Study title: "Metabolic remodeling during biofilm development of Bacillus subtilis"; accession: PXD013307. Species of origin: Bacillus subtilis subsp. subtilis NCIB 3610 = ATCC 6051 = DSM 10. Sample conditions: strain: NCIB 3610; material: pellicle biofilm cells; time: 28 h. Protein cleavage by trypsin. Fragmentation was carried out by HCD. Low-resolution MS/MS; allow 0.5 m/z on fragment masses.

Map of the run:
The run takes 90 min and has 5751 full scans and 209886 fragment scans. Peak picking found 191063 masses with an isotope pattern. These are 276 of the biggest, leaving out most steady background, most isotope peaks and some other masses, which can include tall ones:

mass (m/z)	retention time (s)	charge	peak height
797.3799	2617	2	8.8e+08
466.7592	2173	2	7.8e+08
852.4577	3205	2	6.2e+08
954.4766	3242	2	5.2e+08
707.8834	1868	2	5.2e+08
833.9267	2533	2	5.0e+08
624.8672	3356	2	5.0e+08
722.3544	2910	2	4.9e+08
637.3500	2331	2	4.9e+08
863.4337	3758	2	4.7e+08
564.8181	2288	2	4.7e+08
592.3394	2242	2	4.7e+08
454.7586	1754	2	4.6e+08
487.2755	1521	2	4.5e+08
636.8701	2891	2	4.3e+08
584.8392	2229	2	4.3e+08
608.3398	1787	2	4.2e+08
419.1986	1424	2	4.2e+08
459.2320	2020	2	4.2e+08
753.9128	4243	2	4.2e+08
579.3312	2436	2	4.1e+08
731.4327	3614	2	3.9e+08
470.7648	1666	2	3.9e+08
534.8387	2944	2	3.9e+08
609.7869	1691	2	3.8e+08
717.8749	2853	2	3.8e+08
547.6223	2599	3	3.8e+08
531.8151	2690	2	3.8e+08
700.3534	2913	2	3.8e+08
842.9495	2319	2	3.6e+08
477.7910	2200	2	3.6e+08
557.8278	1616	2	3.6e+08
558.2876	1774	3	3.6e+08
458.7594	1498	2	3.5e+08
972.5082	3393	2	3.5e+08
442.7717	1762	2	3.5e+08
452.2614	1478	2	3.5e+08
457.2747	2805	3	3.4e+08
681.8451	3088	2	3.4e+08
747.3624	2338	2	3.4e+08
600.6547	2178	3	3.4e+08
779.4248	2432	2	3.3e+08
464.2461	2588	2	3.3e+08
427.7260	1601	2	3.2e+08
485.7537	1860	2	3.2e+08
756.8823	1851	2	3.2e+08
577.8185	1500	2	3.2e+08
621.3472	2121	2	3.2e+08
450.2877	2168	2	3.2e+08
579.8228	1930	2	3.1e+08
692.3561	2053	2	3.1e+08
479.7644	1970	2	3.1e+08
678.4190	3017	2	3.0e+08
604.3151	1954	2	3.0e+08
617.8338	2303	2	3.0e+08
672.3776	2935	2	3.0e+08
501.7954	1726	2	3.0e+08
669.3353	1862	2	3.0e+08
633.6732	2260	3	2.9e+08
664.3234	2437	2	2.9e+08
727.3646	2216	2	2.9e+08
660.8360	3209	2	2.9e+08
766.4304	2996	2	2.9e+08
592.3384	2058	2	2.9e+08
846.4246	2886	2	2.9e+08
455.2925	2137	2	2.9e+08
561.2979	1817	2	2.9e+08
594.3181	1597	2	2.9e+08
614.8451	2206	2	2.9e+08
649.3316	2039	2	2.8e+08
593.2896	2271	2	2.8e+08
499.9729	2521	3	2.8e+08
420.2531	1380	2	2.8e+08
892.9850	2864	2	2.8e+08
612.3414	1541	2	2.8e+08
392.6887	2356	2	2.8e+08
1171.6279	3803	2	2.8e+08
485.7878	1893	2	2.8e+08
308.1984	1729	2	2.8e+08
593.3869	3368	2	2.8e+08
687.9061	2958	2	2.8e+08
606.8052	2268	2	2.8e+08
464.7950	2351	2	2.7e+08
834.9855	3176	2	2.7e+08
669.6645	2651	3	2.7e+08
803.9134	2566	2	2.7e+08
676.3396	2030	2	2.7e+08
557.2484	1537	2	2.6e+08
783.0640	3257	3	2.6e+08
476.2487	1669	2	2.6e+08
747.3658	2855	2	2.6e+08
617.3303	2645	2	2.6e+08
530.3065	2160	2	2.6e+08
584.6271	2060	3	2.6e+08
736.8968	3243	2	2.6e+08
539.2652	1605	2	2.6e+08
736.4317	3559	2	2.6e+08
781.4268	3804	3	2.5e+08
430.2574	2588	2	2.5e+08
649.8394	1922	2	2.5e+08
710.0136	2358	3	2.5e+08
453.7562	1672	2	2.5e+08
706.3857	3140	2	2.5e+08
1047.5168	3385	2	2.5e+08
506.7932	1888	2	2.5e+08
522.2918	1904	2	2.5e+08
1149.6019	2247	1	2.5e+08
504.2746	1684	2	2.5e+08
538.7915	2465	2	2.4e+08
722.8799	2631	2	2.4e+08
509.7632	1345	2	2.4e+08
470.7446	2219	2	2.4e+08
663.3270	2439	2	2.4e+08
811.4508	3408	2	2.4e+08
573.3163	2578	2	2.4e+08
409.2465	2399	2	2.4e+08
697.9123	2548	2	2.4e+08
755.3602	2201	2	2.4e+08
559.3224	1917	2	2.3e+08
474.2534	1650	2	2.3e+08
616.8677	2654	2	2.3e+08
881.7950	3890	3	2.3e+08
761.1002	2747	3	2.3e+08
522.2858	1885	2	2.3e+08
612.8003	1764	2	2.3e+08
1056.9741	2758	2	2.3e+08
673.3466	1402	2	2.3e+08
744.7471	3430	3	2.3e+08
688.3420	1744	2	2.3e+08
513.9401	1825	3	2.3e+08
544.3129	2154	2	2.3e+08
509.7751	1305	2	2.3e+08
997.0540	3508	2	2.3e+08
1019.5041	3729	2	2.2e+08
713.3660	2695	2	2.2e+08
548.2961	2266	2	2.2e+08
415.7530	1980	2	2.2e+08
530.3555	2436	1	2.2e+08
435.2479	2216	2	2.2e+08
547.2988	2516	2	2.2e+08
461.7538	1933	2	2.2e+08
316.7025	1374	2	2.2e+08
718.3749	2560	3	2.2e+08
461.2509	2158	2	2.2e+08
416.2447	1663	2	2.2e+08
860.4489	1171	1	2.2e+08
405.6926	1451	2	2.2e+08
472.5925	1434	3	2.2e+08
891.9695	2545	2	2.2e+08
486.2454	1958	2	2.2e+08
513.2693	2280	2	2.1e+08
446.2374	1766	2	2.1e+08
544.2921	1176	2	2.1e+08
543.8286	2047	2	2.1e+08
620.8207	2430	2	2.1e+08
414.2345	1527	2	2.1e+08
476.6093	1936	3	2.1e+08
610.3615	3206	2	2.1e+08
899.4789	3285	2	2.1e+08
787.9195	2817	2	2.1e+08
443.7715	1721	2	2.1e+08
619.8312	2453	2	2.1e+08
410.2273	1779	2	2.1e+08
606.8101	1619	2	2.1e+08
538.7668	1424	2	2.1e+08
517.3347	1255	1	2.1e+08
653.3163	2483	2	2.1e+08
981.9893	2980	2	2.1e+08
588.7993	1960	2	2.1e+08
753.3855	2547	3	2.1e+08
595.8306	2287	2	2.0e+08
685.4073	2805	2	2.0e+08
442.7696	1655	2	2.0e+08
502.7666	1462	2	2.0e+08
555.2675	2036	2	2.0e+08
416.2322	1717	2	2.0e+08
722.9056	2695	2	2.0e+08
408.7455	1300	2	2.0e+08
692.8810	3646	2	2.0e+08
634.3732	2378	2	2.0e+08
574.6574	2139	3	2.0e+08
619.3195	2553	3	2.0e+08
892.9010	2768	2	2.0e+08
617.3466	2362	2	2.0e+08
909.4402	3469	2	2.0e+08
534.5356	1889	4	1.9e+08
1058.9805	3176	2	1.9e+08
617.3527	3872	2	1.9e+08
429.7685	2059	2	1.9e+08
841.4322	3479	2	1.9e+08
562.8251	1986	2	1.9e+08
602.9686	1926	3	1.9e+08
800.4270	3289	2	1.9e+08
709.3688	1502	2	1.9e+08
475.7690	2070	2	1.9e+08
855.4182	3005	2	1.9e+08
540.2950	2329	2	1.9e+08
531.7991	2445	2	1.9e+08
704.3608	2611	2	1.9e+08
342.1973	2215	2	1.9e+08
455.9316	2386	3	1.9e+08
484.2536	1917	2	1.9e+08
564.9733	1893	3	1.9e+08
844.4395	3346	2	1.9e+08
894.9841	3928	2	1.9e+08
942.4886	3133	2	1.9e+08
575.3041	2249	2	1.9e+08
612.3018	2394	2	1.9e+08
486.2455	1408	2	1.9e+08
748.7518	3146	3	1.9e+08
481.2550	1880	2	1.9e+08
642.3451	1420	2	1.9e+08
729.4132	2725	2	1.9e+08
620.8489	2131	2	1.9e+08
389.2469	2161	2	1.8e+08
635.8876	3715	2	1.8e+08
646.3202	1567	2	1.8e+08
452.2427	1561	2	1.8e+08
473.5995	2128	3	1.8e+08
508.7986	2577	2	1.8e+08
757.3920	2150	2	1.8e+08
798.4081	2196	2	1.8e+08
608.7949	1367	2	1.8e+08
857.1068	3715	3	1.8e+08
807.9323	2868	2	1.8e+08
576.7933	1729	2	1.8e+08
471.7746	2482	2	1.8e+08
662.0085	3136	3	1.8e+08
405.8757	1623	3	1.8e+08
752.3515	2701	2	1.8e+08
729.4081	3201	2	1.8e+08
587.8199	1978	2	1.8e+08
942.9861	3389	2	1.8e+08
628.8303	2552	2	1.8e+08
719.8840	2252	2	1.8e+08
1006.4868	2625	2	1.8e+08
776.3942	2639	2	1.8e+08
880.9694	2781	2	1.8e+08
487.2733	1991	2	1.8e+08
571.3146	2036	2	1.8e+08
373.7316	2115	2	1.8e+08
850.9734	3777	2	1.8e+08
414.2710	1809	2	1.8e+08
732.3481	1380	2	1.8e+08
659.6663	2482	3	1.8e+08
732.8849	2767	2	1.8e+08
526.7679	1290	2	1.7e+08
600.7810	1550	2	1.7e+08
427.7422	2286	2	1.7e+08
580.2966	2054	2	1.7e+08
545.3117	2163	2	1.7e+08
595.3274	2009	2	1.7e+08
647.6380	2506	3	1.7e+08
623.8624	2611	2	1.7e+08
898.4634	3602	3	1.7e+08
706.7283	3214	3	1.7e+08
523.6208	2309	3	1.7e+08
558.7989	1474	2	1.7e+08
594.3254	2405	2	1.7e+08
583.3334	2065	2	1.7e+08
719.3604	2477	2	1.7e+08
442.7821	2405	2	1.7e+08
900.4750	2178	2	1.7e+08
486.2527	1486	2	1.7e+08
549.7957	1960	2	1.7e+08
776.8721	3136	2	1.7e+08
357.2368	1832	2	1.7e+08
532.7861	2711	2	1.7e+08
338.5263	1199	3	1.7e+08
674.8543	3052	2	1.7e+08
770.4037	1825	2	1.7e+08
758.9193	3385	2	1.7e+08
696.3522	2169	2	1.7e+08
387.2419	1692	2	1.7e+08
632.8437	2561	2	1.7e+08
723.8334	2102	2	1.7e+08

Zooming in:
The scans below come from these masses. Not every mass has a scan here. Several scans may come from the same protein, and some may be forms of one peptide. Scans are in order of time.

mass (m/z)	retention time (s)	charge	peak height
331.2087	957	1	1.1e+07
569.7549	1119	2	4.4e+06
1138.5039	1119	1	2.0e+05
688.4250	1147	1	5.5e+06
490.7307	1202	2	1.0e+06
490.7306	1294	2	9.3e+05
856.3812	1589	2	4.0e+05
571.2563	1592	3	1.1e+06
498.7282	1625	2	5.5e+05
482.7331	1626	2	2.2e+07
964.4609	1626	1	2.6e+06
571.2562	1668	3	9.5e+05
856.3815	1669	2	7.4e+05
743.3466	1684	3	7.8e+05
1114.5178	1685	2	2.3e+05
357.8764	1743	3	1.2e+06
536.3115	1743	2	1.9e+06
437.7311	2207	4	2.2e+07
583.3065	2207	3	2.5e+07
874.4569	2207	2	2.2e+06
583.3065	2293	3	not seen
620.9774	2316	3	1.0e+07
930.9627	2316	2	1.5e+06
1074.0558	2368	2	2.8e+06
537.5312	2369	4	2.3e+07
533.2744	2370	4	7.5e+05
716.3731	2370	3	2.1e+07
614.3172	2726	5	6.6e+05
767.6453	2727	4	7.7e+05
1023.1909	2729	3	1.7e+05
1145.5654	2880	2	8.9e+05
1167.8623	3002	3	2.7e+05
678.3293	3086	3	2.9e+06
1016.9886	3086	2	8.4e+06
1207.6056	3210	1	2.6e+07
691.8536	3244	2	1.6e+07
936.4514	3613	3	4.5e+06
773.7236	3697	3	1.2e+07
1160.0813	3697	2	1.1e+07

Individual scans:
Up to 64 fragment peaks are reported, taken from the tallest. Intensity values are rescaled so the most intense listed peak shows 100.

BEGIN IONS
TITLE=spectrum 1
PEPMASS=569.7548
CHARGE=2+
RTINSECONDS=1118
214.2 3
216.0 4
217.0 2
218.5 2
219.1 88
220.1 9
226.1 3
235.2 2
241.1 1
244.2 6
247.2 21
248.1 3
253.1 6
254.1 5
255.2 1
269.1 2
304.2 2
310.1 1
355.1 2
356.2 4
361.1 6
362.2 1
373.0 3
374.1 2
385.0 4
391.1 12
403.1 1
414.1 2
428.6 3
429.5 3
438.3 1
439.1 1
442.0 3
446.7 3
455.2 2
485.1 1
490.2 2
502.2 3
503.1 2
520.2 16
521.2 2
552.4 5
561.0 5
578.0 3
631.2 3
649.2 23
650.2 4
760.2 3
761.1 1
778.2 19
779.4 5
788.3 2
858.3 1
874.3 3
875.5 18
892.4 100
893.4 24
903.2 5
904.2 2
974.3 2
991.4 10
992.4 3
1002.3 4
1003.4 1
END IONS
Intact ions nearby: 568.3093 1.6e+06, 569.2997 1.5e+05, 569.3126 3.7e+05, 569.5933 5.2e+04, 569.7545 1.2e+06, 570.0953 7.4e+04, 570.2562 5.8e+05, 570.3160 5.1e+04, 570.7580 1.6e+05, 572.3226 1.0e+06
First choice: FVNEEESER
Certainty: 99%
Source protein: Arginine--tRNA ligase (argS, P46906)
Annotated peaks:
mz,ion
219.1,a2
247.2,b2
361.1,b3
362.2,b3 M+1
373.0,y3-H2O
391.1,y3
446.7,y7^2
490.2,b4
502.2,y4-H2O
520.2,y4
521.2,y4 M+1
631.2,y5-H2O
649.2,y5
650.2,y5 M+1
760.2,y6-H2O
761.1,y6-H2O M+1
778.2,y6
779.4,y6 M+1
874.3,y7-H2O
892.4,y7
893.4,y7 M+1
991.4,y8
992.4,y8 M+1

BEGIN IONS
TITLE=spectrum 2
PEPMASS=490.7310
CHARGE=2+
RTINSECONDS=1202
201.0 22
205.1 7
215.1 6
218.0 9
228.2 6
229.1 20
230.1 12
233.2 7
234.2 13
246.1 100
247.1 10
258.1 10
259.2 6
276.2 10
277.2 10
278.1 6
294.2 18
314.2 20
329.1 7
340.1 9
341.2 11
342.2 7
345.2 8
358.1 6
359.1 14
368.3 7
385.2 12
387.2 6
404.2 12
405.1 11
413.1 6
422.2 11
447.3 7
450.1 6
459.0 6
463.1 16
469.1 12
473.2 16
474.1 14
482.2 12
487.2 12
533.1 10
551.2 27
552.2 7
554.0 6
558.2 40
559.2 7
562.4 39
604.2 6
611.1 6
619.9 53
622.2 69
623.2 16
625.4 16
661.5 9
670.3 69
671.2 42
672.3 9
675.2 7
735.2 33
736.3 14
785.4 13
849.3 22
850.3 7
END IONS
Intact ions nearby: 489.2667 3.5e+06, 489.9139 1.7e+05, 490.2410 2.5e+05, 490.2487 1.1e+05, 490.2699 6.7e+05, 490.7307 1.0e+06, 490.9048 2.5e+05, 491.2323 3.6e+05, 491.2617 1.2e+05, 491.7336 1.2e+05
First choice: MNIAEQM(ox)K
Certainty: 99%
Source protein: Arginine--tRNA ligase (argS, P46906)
Annotated peaks:
mz,ion
218.0,a2
229.1,b2-NH3
246.1,b2
276.2,y4^2
359.1,b3
368.3,y6^2
404.2,y3-H2O
413.1,b4-NH3
422.2,y3
551.2,y4
552.2,y4 M+1
559.2,b5
604.2,y5-H2O
622.2,y5
623.2,y5 M+1
735.2,y6
736.3,y6 M+1
849.3,y7
850.3,y7 M+1

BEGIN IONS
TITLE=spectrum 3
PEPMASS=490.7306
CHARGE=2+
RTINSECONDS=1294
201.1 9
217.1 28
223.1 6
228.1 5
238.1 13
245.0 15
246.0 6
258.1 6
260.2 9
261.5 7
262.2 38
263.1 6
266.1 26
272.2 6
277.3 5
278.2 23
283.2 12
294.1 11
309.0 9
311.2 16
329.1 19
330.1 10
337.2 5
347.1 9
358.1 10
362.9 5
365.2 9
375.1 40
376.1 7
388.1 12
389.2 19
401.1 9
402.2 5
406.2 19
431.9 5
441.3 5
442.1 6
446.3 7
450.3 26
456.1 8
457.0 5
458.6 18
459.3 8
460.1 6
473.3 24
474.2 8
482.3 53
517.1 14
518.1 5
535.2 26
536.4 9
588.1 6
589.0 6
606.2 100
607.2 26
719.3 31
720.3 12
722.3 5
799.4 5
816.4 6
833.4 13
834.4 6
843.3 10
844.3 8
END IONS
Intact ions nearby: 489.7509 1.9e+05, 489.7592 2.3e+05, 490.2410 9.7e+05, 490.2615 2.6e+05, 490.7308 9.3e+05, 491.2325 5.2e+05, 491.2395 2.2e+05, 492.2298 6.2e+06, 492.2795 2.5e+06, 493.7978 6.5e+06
First choice: M(ox)NIAEQMK
Certainty: 99%
Source protein: Arginine--tRNA ligase (argS, P46906)
Annotated peaks:
mz,ion
245.0,b2-NH3
260.2,y2-H2O
262.2,b2
278.2,y2
347.1,a3
358.1,b3-NH3
375.1,b3
376.1,b3 M+1
388.1,y3-H2O
406.2,y3
446.3,b4
535.2,y4
536.4,y4 M+1
606.2,y5
607.2,y5 M+1
719.3,y6
720.3,y6 M+1
833.4,y7
834.4,b7

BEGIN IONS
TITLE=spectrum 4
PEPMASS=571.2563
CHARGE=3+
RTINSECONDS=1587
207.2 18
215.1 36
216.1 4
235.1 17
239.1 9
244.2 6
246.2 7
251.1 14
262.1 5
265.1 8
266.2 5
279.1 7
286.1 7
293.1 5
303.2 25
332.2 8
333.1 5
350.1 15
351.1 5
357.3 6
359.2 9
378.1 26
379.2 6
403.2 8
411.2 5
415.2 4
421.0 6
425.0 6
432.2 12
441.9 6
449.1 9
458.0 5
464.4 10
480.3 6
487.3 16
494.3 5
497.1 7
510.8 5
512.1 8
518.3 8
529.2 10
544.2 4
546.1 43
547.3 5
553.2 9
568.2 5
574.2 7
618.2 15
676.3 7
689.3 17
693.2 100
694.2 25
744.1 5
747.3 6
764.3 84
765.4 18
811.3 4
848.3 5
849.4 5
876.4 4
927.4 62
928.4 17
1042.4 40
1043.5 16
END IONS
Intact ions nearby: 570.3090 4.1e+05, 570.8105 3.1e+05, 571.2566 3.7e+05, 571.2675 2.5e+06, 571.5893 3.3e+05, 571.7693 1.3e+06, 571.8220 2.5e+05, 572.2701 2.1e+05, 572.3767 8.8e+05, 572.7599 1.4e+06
First choice: THGDYSTNM(ox)AMQLAR
Certainty: 90%
Source protein: Arginine--tRNA ligase (argS, P46906)
Annotated peaks:
mz,ion
239.1,b2
244.2,y4^2
246.2,y2
359.2,y3
411.2,b4
487.3,y4
512.1,b9^2
546.1,a5
574.2,b5
618.2,y5
689.3,y6
876.4,b8

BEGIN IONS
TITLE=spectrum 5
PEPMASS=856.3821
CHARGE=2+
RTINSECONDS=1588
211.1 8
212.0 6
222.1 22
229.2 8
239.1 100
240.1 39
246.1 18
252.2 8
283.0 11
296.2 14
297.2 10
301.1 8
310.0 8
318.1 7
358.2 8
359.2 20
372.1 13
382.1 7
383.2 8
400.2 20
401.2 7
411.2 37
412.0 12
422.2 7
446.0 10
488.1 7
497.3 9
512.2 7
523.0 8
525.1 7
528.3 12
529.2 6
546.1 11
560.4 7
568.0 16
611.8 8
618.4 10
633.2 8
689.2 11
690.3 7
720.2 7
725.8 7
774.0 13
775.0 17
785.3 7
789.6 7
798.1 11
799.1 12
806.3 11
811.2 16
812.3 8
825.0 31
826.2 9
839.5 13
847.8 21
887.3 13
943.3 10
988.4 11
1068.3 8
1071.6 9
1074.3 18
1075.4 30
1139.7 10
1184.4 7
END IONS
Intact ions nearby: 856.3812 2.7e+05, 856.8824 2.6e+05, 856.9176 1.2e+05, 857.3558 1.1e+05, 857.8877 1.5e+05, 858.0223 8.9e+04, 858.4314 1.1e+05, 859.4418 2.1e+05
Same neutral mass as scan 4, in a different charge state and at about the same time. Recurring here: that scan's b2, b4, b9^2, y2, y3 and y5.
First choice: THGDYSTNM(ox)AMQLAR
Certainty: 98%
Source protein: Arginine--tRNA ligase (argS, P46906)
Annotated peaks:
mz,ion
211.1,a2
222.1,b2-NH3
229.2,y2-NH3
239.1,b2
246.1,y2
296.2,b3
359.2,y3
383.2,a4
411.2,b4
412.0,b4 M+1
512.2,b9^2
618.4,y5
633.2,a6

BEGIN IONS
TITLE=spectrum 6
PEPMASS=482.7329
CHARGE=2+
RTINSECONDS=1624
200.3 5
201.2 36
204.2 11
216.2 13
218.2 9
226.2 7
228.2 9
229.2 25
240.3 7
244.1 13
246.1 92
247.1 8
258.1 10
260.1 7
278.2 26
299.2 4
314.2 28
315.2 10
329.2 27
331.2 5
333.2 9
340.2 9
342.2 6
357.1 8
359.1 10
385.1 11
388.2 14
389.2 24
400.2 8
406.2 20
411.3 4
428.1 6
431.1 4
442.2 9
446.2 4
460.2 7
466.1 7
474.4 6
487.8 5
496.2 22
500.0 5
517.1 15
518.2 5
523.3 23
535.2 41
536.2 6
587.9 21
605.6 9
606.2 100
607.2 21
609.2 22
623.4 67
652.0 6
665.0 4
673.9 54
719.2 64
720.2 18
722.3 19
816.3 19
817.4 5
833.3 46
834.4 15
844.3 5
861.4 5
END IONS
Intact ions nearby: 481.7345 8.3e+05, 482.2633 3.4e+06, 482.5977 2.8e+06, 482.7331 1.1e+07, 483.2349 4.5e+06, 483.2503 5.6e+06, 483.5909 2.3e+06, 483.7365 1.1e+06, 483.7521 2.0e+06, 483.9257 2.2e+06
Compared with scan 3, the neutral mass is about 16.00 Da lighter. Shared peaks include that scan's y2, y3, y4, y5, y6 and y7. Moved by the same mass: that scan's b2 to 246.1, b3 to 359.1.
First choice: MNIAEQMK
Certainty: 99%
Source protein: Arginine--tRNA ligase (argS, P46906)
Annotated peaks:
mz,ion
218.2,a2
246.1,b2
260.1,y2-H2O
278.2,y2
331.2,a3
342.2,b3-NH3
359.1,b3
388.2,y3-H2O
406.2,y3
535.2,y4
536.2,y4 M+1
606.2,y5
607.2,y5 M+1
719.2,y6
720.2,y6 M+1
816.3,y7-NH3
817.4,y7-NH3 M+1
833.3,y7
834.4,y7 M+1

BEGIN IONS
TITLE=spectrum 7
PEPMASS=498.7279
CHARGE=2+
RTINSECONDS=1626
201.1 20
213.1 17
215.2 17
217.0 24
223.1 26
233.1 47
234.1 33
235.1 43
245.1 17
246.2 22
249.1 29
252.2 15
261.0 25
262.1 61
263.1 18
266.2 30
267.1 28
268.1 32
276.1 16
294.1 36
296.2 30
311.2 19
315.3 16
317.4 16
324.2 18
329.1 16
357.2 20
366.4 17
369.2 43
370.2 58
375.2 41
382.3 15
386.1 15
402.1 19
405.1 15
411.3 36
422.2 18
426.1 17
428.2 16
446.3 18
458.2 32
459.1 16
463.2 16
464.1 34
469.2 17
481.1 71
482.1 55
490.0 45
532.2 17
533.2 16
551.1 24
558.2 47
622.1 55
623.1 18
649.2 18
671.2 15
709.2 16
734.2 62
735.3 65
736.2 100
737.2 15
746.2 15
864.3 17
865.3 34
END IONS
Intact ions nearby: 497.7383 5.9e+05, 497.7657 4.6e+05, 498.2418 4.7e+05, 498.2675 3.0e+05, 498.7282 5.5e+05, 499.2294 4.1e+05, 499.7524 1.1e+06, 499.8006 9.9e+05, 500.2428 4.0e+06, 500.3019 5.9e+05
Against scan 2, this peptide measures about 15.99 Da heavier. The peaks in common include that scan's y3, y4, y5 and y6. Moved by the same mass: scan 2's b2 to 262.1, b3 to 375.2.
First choice: M(ox)NIAEQM(ox)K
Certainty: 95%
Source protein: Arginine--tRNA ligase (argS, P46906)
Annotated peaks:
mz,ion
245.1,b2-NH3
262.1,b2
276.1,y2-H2O or y4^2
294.1,y2
357.2,b3-H2O
375.2,b3
405.1,y3-NH3
422.2,y3
446.3,b4
490.0,prec-H2O^2
551.1,y4
622.1,y5
623.1,y5 M+1
735.3,y6

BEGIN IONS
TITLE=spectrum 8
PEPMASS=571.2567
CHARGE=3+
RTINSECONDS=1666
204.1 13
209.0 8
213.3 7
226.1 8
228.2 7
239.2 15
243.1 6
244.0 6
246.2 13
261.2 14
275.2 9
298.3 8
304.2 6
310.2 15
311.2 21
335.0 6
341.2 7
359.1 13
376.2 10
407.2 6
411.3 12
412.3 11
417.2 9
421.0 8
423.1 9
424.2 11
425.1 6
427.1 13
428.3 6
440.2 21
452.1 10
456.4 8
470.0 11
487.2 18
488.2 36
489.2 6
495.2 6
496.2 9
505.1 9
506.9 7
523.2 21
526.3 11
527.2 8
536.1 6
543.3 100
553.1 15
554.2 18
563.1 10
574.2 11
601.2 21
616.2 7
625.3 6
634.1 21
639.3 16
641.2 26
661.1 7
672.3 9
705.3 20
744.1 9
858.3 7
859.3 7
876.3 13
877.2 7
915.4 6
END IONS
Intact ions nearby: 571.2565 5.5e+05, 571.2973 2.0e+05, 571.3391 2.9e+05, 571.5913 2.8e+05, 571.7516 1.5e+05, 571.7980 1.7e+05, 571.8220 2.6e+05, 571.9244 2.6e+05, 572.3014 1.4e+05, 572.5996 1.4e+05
The same precursor as scan 4. A modification may sit on another residue here, which would move the fragments between the two sites. Shared peaks include scan 4's b2, b4, b5, b8, y2, y3 and y4.
First choice: THGDYSTNMAM(ox)QLAR
Certainty: 95%
Source protein: Arginine--tRNA ligase (argS, P46906)
Annotated peaks:
mz,ion
228.2,y2-H2O
239.2,b2
246.2,y2
341.2,y3-H2O
359.1,y3
411.3,b4
487.2,y4
495.2,b9-H2O^2
526.3,y9^2
574.2,b5
616.2,y5-H2O
661.1,b6
705.3,y6
858.3,b8-H2O
859.3,b8-NH3
876.3,b8
877.2,b8 M+1

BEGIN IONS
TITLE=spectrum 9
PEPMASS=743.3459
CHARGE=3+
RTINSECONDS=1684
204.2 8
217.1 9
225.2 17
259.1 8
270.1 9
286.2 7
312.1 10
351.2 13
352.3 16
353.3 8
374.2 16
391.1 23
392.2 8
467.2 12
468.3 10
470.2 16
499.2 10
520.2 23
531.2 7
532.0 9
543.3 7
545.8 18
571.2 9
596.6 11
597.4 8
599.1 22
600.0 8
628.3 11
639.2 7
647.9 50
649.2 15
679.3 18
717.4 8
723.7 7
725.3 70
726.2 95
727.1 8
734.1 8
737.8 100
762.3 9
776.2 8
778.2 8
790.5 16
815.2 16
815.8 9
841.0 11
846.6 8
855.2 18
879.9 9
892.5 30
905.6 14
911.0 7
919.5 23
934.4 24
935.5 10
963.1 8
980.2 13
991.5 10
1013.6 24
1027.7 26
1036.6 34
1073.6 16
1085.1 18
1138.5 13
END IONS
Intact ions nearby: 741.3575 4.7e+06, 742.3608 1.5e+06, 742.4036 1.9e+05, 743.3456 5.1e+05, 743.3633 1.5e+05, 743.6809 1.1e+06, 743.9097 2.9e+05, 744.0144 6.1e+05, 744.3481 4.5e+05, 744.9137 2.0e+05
Compared with scan 1, this peptide measures about 1089.52 Da heavier. Recurring here: that scan's y3, y4, y5, y6, y7 and y8.
First choice: RLAEEYGDRFVNEEESER
Certainty: 99%
Source protein: Arginine--tRNA ligase (argS, P46906)
Annotated peaks:
mz,ion
270.1,b2
286.2,y2-H2O
374.2,y3-NH3
391.1,y3
392.2,y3 M+1
470.2,b4
520.2,y4
545.8,b9^2
599.1,b5
600.0,b5 M+1
647.9,y10^2
649.2,y5
726.2,b12^2
734.1,y12^2
762.3,b6
778.2,y6
790.5,b13^2
815.2,y13^2
855.2,b14^2
879.9,y14^2
892.5,y7
919.5,b15^2
934.4,b8
935.5,b8 M+1
963.1,b16^2
980.2,y16^2
991.5,y8
1027.7,b17^2 or y17-H2O^2
1036.6,y17^2
1138.5,y9

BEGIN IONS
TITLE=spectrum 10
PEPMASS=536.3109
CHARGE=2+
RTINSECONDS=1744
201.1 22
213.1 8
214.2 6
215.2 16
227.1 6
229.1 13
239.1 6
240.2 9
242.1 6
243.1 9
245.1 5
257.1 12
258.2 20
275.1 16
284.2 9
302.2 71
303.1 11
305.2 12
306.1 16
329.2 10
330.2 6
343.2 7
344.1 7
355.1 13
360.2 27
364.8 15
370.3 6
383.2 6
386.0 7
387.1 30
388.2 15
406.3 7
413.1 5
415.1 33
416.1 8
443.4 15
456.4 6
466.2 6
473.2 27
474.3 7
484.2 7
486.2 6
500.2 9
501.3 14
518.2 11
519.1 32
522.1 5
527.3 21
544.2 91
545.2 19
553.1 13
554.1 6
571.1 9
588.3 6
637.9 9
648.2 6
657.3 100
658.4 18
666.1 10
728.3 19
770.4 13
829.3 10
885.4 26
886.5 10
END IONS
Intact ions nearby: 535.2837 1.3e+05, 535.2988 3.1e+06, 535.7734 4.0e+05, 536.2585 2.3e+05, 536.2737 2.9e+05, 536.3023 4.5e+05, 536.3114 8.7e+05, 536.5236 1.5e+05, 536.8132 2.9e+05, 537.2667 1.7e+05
First choice: GEDIIAIGKR
Certainty: 99%
Source protein: Arginine--tRNA ligase (argS, P46906)
Annotated peaks:
mz,ion
302.2,b3
329.2,y6^2
343.2,y3-NH3
360.2,y3
387.1,a4
415.1,b4
416.1,b4 M+1
443.4,y8^2
473.2,y4
474.3,y4 M+1
544.2,y5
545.2,y5 M+1
657.3,y6
658.4,y6 M+1
770.4,y7
885.4,y8
886.5,y8 M+1

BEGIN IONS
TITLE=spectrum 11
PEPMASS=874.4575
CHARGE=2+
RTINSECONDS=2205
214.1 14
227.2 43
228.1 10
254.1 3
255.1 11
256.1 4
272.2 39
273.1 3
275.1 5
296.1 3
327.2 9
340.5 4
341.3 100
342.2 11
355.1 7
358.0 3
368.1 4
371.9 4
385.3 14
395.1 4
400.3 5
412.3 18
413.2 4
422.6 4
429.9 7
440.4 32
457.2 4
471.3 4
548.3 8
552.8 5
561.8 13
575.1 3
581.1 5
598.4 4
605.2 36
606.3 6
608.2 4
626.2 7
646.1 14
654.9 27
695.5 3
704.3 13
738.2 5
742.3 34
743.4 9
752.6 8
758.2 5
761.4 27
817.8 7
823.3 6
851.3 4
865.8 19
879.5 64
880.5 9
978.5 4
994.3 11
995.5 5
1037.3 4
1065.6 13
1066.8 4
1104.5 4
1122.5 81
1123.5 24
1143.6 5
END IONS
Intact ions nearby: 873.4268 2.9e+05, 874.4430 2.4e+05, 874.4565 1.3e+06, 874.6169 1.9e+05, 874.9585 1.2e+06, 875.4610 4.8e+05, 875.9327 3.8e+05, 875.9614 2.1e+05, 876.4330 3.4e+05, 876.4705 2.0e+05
First choice: LINVWGADHHGYIPR
Certainty: 99%
Source protein: Arginine--tRNA ligase (argS, P46906)
Annotated peaks:
mz,ion
227.2,b2
254.1,y2-H2O
255.1,y2-NH3
272.2,y2
341.3,b3
385.3,y3
412.3,a4
440.4,b4 or y7^2
548.3,y4
561.8,y10^2
598.4,a5
605.2,y5
606.3,y5 M+1
654.9,y11^2
704.3,y12^2
742.3,y6
743.4,y6 M+1
761.4,y13^2
865.8,prec-H2O^2
879.5,y7
880.5,y7 M+1
978.5,a9
1065.6,y9
1104.5,y10-H2O
1122.5,y10
1123.5,y10 M+1
1143.6,b10

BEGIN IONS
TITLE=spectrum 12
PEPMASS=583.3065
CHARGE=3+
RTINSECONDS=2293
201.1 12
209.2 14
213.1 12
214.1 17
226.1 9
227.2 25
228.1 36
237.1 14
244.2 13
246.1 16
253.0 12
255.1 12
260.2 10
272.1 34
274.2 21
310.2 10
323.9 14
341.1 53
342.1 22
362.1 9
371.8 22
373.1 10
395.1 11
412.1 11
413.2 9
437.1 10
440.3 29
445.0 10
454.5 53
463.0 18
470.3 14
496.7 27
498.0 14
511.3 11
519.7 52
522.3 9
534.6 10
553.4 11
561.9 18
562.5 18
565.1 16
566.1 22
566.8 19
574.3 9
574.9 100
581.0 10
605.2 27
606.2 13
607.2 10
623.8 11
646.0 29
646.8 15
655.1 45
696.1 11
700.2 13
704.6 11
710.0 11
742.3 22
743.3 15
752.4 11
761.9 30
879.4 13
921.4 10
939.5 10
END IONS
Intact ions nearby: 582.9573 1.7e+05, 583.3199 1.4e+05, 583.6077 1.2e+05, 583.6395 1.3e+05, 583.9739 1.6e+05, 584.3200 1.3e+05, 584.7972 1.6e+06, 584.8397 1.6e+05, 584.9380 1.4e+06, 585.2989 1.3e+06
Same neutral mass as scan 11, in a different charge state. The peaks in common include scan 11's b2, b3, y2, y5, y6, y7, y10^2 and y11^2.
First choice: LINVWGADHHGYIPR
Certainty: 99%
Source protein: Arginine--tRNA ligase (argS, P46906)
Annotated peaks:
mz,ion
227.2,b2
255.1,y2-NH3
272.1,y2
341.1,b3
371.8,y6^2
440.3,y7^2 or b4
561.9,y10^2
605.2,y5
606.2,y5 M+1
655.1,y11^2
742.3,y6
879.4,y7

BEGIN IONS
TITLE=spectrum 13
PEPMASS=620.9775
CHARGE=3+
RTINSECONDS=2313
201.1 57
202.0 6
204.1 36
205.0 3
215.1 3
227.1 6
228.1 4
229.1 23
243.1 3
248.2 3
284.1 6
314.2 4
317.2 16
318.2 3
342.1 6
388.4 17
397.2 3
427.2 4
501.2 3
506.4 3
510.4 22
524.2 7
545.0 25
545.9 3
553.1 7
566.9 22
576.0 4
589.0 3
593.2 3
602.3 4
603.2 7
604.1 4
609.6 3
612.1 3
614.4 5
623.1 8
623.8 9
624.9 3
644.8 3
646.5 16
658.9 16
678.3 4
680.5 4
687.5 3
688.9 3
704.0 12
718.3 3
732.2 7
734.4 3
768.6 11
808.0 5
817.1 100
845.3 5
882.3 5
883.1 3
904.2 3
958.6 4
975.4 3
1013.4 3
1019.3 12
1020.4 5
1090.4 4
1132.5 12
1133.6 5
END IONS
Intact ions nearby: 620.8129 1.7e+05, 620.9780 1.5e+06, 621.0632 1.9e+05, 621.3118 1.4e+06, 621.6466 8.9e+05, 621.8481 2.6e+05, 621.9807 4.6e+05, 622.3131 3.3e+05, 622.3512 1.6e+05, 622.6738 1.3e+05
First choice: PMPEDGYRGEDIIAIGK
Certainty: 99%
Source protein: Arginine--tRNA ligase (argS, P46906)
Annotated peaks:
mz,ion
201.1,a2
204.1,y2
229.1,b2
317.2,y3
388.4,y4
427.2,a4
545.0,y15^3
566.9,b10^2
614.4,y6
646.5,y12^2
704.0,y13^2
768.6,y14^2
817.1,y15^2
1132.5,b10
1133.6,b10 M+1

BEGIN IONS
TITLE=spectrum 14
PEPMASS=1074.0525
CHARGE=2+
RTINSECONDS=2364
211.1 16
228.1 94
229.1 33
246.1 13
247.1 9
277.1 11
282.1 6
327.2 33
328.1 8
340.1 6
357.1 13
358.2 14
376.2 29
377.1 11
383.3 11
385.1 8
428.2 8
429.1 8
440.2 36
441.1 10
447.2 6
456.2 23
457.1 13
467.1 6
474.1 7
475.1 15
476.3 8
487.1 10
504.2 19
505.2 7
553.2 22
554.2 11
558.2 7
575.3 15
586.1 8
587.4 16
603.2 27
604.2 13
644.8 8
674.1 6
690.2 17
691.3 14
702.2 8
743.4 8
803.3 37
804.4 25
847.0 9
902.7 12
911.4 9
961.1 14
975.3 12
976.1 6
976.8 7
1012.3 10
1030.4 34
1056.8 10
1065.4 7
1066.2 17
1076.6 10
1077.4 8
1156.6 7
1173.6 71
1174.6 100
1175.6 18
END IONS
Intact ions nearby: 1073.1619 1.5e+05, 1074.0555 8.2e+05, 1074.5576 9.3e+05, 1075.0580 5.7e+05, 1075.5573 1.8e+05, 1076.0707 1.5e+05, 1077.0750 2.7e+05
First choice: VQVEFVSANPTGDLHLGHAR
Certainty: 99%
Source protein: Arginine--tRNA ligase (argS, P46906)
Annotated peaks:
mz,ion
211.1,b2-NH3
228.1,b2
246.1,y2
327.2,b3
428.2,a4
440.2,y4
441.1,y4 M+1
456.2,b4
553.2,y5
554.2,y5 M+1
575.3,a5
587.4,y11^2
603.2,b5
604.2,b5 M+1
690.2,y6
702.2,b6
803.3,y7
975.3,y9
1076.6,y10
1077.4,y10 M+1
1156.6,y11-NH3
1173.6,y11

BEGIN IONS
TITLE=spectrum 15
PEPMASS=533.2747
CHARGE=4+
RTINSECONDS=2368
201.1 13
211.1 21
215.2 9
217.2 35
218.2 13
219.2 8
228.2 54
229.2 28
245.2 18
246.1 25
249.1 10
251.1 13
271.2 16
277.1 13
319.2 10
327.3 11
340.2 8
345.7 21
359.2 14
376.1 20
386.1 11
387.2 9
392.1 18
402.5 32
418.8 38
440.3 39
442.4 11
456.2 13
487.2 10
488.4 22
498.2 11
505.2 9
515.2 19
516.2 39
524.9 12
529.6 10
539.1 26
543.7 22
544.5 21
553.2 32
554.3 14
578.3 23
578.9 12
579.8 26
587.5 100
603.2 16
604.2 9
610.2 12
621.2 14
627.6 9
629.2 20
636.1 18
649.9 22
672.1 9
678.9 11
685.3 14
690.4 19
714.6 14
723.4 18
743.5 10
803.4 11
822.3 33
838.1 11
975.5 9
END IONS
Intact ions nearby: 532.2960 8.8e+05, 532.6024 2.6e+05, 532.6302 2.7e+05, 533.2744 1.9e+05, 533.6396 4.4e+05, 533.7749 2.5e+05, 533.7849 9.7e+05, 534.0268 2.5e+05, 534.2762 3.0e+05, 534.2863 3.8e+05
Against scan 14, the neutral mass is about 17.02 Da lighter. The peaks in common include that scan's b4, y2, y4, y5, y6, y7, y9 and y11^2.
First choice: VQVEFVSAN(-nh3)PTGDLHLGHAR
Certainty: 65%
Source protein: Arginine--tRNA ligase (argS, P46906), if the peptide is right
Annotated peaks:
mz,ion
211.1,b2-NH3
228.2,b2
246.1,y2
327.3,b3
345.7,y6^2
402.5,y7^2
440.3,y4
456.2,b4
488.4,y9^2
553.2,y5
554.3,y5 M+1
578.3,b11^2 or y11-H2O^2
587.5,y11^2
636.1,y12^2
690.4,y6
803.4,y7
838.1,y16^2
975.5,y9

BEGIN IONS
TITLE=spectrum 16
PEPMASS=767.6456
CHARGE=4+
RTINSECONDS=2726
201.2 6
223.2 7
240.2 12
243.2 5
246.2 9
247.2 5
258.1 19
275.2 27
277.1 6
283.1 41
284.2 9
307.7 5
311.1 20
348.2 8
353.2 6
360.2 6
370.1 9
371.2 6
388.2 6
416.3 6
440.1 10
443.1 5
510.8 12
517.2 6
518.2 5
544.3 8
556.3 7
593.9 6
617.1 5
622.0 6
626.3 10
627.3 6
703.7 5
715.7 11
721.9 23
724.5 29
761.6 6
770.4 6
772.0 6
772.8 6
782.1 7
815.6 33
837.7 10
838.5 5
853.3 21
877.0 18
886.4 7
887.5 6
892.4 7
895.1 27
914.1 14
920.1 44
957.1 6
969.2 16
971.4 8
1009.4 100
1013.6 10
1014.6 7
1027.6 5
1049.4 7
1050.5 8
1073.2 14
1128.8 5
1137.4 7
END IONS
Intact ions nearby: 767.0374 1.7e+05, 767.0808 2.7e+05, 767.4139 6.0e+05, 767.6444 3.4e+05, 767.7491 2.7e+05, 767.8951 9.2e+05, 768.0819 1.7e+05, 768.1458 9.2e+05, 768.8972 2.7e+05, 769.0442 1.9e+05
Relative to scan 10, the neutral mass is about 1995.95 Da heavier. Shared peaks include scan 10's y3, y5 and y7.
First choice: YFEALGLEKPMPEDGYRGEDIIAIGKR
Certainty: 99%
Source protein: Arginine--tRNA ligase (argS, P46906)
Annotated peaks:
mz,ion
283.1,a2
311.1,b2
360.2,y3
440.1,b3
544.3,y5
724.5,y13^2
770.4,y7
782.1,y14^2
815.6,y22^3
853.3,y23^3
877.0,y24^3
895.1,y16^2
920.1,y25^3
969.2,y26^3
1009.4,y18^2
1027.6,b18^2
1073.2,y19^2

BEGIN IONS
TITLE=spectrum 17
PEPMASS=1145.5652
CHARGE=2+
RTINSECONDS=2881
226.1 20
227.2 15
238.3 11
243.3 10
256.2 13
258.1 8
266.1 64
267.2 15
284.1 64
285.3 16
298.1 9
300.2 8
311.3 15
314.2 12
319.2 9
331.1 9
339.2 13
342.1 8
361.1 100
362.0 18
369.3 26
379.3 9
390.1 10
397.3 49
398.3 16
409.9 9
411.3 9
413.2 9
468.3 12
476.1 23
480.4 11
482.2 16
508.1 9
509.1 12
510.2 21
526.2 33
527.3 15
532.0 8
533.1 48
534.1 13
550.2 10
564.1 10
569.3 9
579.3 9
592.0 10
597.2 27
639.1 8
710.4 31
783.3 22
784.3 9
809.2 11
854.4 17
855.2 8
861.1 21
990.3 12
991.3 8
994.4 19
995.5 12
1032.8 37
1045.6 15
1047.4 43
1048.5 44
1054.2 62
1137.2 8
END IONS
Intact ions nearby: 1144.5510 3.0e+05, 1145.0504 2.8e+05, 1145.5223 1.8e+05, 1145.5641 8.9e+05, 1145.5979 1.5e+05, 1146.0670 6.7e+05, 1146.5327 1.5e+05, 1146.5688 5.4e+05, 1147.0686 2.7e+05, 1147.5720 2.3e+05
First choice: LIPSVLEAGEAYGETNIGN(deam)GER
Certainty: 85%
Source protein: Arginine--tRNA ligase (argS, P46906)
Annotated peaks:
mz,ion
361.1,y3
362.0,y3 M+1
476.1,y4
482.2,a5
510.2,b5
533.1,y5
534.1,y5 M+1
990.3,y9
991.3,y9 M+1
1032.8,y20^2
1047.4,y10

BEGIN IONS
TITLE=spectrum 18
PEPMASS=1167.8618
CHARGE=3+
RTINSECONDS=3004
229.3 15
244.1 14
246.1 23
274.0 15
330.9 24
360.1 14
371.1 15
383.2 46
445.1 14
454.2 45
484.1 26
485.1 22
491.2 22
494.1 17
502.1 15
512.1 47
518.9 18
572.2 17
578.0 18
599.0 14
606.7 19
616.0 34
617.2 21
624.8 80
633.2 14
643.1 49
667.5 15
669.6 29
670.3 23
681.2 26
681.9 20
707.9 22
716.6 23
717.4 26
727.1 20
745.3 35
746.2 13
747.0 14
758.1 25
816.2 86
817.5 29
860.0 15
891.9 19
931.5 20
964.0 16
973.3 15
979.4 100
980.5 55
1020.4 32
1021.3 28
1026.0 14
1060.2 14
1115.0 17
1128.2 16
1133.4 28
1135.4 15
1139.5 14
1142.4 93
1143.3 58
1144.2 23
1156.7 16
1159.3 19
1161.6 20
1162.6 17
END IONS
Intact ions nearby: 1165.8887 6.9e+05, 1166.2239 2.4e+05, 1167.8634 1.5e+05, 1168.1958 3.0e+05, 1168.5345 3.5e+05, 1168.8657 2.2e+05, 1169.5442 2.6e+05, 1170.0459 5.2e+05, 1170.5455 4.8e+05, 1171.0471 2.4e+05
First choice: SADTHMDFDLDLAVSTSNENPVYYAQYAHAR
Certainty: 99%
Source protein: Arginine--tRNA ligase (argS, P46906)
Annotated peaks:
mz,ion
246.1,y2
274.0,b3
383.2,y3
454.2,y4
484.1,a5
494.1,b5-H2O
512.1,b5
617.2,y5
624.8,b11^2
643.1,b6
681.2,b12^2
745.3,y6
746.2,y6 M+1
816.2,y7
891.9,y15^2
979.4,y8
980.5,y8 M+1
1020.4,b9
1133.4,b10
1142.4,y9
1143.3,y9 M+1

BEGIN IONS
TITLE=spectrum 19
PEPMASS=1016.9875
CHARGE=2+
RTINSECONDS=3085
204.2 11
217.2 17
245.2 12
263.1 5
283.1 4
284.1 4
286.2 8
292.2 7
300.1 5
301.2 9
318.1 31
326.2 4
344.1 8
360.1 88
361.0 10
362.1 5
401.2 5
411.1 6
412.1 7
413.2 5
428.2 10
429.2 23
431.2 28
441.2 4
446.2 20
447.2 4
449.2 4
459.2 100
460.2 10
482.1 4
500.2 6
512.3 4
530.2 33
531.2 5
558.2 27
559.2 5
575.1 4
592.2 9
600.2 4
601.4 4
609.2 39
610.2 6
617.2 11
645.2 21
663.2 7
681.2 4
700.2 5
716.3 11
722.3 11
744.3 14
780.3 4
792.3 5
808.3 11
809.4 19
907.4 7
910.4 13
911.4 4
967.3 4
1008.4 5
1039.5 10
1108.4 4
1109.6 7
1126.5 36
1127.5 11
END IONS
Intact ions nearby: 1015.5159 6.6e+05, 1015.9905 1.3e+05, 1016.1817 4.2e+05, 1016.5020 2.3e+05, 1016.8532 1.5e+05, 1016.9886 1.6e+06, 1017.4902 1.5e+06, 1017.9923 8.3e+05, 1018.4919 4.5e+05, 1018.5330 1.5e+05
First choice: VPFDVWYSETSLYQNGK
Certainty: 99%
Source protein: Arginine--tRNA ligase (argS, P46906)
Annotated peaks:
mz,ion
204.2,y2
300.1,y3-H2O
318.1,y3
326.2,b3-H2O
344.1,b3
428.2,y4-H2O
429.2,y4-NH3
431.2,a4
441.2,b4-H2O
446.2,y4
447.2,y4 M+1
459.2,b4
460.2,b4 M+1
530.2,a5
558.2,b5
559.2,b5 M+1
592.2,y5-NH3
609.2,y5
610.2,y5 M+1
645.2,y11^2
716.3,a6
722.3,y6
744.3,b6
792.3,y7-NH3
809.4,y7
907.4,b7
910.4,y8
911.4,y8 M+1
1039.5,y9
1108.4,y10-H2O
1109.6,y10-NH3
1126.5,y10
1127.5,y10 M+1

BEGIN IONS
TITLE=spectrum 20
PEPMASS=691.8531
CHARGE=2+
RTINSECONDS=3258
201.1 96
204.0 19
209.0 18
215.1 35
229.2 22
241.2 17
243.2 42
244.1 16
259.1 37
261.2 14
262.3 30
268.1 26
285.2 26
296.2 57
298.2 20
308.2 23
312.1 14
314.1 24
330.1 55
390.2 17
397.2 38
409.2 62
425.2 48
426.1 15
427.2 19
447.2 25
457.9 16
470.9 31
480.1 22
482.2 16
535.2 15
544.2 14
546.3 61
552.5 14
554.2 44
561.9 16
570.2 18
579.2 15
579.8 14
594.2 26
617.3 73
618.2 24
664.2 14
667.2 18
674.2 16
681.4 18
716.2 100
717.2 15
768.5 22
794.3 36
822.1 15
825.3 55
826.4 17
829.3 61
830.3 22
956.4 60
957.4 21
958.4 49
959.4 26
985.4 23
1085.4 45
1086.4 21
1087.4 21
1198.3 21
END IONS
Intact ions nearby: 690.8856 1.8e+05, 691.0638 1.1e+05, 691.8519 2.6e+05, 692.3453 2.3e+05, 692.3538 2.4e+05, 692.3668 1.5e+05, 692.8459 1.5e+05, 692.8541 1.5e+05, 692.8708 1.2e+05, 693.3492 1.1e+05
First choice: (pyro)-QIAEEIVAHFDK
Certainty: 99%
Source protein: Arginine--tRNA ligase (argS, P46906)
Annotated peaks:
mz,ion
268.1,a3
296.2,b3
397.2,a4
409.2,y3
425.2,b4
426.1,b4 M+1
544.2,y9^2
546.3,y4
554.2,b5
579.8,y10^2
617.3,y5
618.2,y5 M+1
667.2,b6
716.2,y6
717.2,y6 M+1
829.3,y7
830.3,y7 M+1
958.4,y8
959.4,y8 M+1

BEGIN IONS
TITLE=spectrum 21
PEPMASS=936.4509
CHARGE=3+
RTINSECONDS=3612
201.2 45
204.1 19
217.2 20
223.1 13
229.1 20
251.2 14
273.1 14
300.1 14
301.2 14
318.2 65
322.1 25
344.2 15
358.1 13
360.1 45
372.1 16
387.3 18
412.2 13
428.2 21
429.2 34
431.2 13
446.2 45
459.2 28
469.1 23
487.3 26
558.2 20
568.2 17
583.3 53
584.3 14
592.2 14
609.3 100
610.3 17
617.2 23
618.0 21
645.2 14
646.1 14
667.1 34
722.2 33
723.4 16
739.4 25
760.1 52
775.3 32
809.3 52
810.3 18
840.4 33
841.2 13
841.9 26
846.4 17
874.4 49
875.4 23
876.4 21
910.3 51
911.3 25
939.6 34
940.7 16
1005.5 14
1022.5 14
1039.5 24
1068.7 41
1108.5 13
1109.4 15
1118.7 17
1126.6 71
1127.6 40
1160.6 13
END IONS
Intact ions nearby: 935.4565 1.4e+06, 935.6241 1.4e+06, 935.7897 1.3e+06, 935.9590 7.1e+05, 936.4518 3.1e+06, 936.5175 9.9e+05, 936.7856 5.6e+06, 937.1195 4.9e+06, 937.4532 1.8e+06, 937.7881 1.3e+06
Relative to scan 19, the neutral mass is about 774.37 Da heavier. Shared peaks include scan 19's y4, y5, y6, y7, y8, y9, y10 and y11^2. Shifted by that mass: scan 19's b3 to 1118.7 (b9 here).
First choice: DLENFRVPFDVWYSETSLYQNGK
Certainty: 99%
Source protein: Arginine--tRNA ligase (argS, P46906)
Annotated peaks:
mz,ion
201.2,a2
204.1,y2
229.1,b2
300.1,y3-H2O
301.2,y3-NH3
318.2,y3
358.1,b3
428.2,y4-H2O
446.2,y4
592.2,y5-NH3
609.3,y5
610.3,y5 M+1
617.2,b10^2
645.2,y11^2
667.1,b11^2
722.2,y6
723.4,y6 M+1
760.1,b12^2
775.3,b6
809.3,y7
810.3,y7 M+1
846.4,a7
874.4,b7
875.4,b7 M+1
910.3,y8
911.3,y8 M+1
1022.5,y9-NH3
1039.5,y9
1108.5,y10-H2O
1109.4,y10-NH3
1118.7,b9
1126.6,y10
1127.6,y10 M+1

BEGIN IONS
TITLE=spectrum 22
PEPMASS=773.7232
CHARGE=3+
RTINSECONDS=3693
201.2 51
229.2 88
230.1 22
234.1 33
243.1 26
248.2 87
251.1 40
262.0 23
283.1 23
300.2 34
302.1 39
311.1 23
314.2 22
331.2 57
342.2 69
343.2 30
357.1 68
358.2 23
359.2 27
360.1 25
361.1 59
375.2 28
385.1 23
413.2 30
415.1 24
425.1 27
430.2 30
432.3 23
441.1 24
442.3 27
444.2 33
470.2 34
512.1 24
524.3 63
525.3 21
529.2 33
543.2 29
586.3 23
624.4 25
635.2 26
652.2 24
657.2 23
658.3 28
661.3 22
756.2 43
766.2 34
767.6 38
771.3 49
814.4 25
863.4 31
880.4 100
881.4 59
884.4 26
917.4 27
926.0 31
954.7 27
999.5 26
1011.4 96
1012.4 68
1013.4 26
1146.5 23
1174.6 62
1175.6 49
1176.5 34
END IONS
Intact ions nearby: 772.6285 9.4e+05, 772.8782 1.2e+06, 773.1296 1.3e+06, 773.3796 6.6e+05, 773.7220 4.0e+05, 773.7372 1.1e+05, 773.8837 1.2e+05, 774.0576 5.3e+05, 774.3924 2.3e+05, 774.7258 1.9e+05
First choice: LDIAGPGFINFYMNNQYLTK
Certainty: 99%
Source protein: Arginine--tRNA ligase (argS, P46906)
Annotated peaks:
mz,ion
201.2,a2
229.2,b2
248.2,y2
314.2,a3
342.2,b3
361.1,y3
413.2,b4
470.2,b5
524.3,y4
525.3,y4 M+1
624.4,b7
661.3,y10^2
766.2,y6
771.3,b8
880.4,y7
881.4,y7 M+1
884.4,b9
1011.4,y8
1012.4,y8 M+1
1174.6,y9
1175.6,y9 M+1

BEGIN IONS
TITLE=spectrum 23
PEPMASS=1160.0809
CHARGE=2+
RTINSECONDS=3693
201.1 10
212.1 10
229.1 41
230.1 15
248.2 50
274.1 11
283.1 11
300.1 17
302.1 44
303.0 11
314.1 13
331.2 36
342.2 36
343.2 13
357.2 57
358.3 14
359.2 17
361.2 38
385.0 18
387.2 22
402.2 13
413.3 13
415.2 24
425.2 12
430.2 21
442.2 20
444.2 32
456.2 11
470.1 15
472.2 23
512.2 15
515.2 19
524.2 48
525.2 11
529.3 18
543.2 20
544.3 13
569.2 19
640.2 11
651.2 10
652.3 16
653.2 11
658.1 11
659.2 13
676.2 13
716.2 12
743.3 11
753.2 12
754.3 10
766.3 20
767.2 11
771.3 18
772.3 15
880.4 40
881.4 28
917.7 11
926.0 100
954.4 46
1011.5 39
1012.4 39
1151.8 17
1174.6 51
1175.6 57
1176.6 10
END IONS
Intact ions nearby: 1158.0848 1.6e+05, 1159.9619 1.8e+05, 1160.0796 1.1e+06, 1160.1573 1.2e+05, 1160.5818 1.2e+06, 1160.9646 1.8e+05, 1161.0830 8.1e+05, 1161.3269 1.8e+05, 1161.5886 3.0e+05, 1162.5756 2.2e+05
The same neutral mass as scan 22, at another charge and at about the same time. Shared peaks include scan 22's b5, b8, y2, y3, y4, y7, y8 and y9.
First choice: LDIAGPGFINFYMNNQYLTK
Certainty: 99%
Source protein: Arginine--tRNA ligase (argS, P46906)
Annotated peaks:
mz,ion
201.1,a2
229.1,b2
248.2,y2
314.1,a3
342.2,b3
361.2,y3
413.3,b4
442.2,a5
470.1,b5
524.2,y4
525.2,y4 M+1
652.3,y5
771.3,b8
880.4,y7
881.4,y7 M+1
954.4,y16^2
1011.5,y8
1174.6,y9

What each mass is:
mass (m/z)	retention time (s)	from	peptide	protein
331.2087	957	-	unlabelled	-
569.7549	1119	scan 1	FVNEEESER	argS
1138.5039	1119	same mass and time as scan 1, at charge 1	FVNEEESER	argS
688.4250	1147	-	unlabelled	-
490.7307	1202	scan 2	MNIAEQM(ox)K	argS
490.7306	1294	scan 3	M(ox)NIAEQMK	argS
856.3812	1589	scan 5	THGDYSTNM(ox)AMQLAR	argS
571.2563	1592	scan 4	THGDYSTNM(ox)AMQLAR	argS
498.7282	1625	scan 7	M(ox)NIAEQM(ox)K	argS
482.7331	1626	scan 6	MNIAEQMK	argS
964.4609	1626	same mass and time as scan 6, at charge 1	MNIAEQMK	argS
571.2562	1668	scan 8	THGDYSTNMAM(ox)QLAR	argS
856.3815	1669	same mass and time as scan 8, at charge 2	THGDYSTNMAM(ox)QLAR	argS
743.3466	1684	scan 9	RLAEEYGDRFVNEEESER	argS
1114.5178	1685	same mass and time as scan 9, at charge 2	RLAEEYGDRFVNEEESER	argS
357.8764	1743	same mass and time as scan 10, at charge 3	GEDIIAIGKR	argS
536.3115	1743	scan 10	GEDIIAIGKR	argS
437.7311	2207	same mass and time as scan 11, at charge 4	LINVWGADHHGYIPR	argS
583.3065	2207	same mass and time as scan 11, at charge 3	LINVWGADHHGYIPR	argS
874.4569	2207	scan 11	LINVWGADHHGYIPR	argS
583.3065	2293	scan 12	LINVWGADHHGYIPR	argS
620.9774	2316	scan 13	PMPEDGYRGEDIIAIGK	argS
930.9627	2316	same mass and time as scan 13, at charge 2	PMPEDGYRGEDIIAIGK	argS
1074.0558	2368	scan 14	VQVEFVSANPTGDLHLGHAR	argS
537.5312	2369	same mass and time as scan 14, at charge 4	VQVEFVSANPTGDLHLGHAR	argS
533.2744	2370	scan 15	VQVEFVSAN(-nh3)PTGDLHLGHAR (uncertain)	argS, if the peptide is right
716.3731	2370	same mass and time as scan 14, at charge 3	VQVEFVSANPTGDLHLGHAR	argS
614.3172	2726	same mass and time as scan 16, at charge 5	YFEALGLEKPMPEDGYRGEDIIAIGKR	argS
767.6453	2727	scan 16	YFEALGLEKPMPEDGYRGEDIIAIGKR	argS
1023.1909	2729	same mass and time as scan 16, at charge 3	YFEALGLEKPMPEDGYRGEDIIAIGKR	argS
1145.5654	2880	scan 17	LIPSVLEAGEAYGETNIGN(deam)GER	argS
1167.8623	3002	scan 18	SADTHMDFDLDLAVSTSNENPVYYAQYAHAR	argS
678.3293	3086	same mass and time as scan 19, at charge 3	VPFDVWYSETSLYQNGK	argS
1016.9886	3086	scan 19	VPFDVWYSETSLYQNGK	argS
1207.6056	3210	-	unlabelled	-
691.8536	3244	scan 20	(pyro)-QIAEEIVAHFDK	argS
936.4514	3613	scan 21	DLENFRVPFDVWYSETSLYQNGK	argS
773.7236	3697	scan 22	LDIAGPGFINFYMNNQYLTK	argS
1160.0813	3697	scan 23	LDIAGPGFINFYMNNQYLTK	argS

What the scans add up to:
- Scans 1, 2, 3, 4, 5, 6, 7, 8, 9, 10, 11, 12, 13, 14, 16, 17, 18, 19, 20, 21, 22 and 23: 15 peptides of Arginine--tRNA ligase (argS, P46906). These scans cover residues 1-8, 42-56, 64-75, 83-144, 187-230, 249-271, 335-349 and 413-443 of its 556 residues. Scan 15 may belong here too.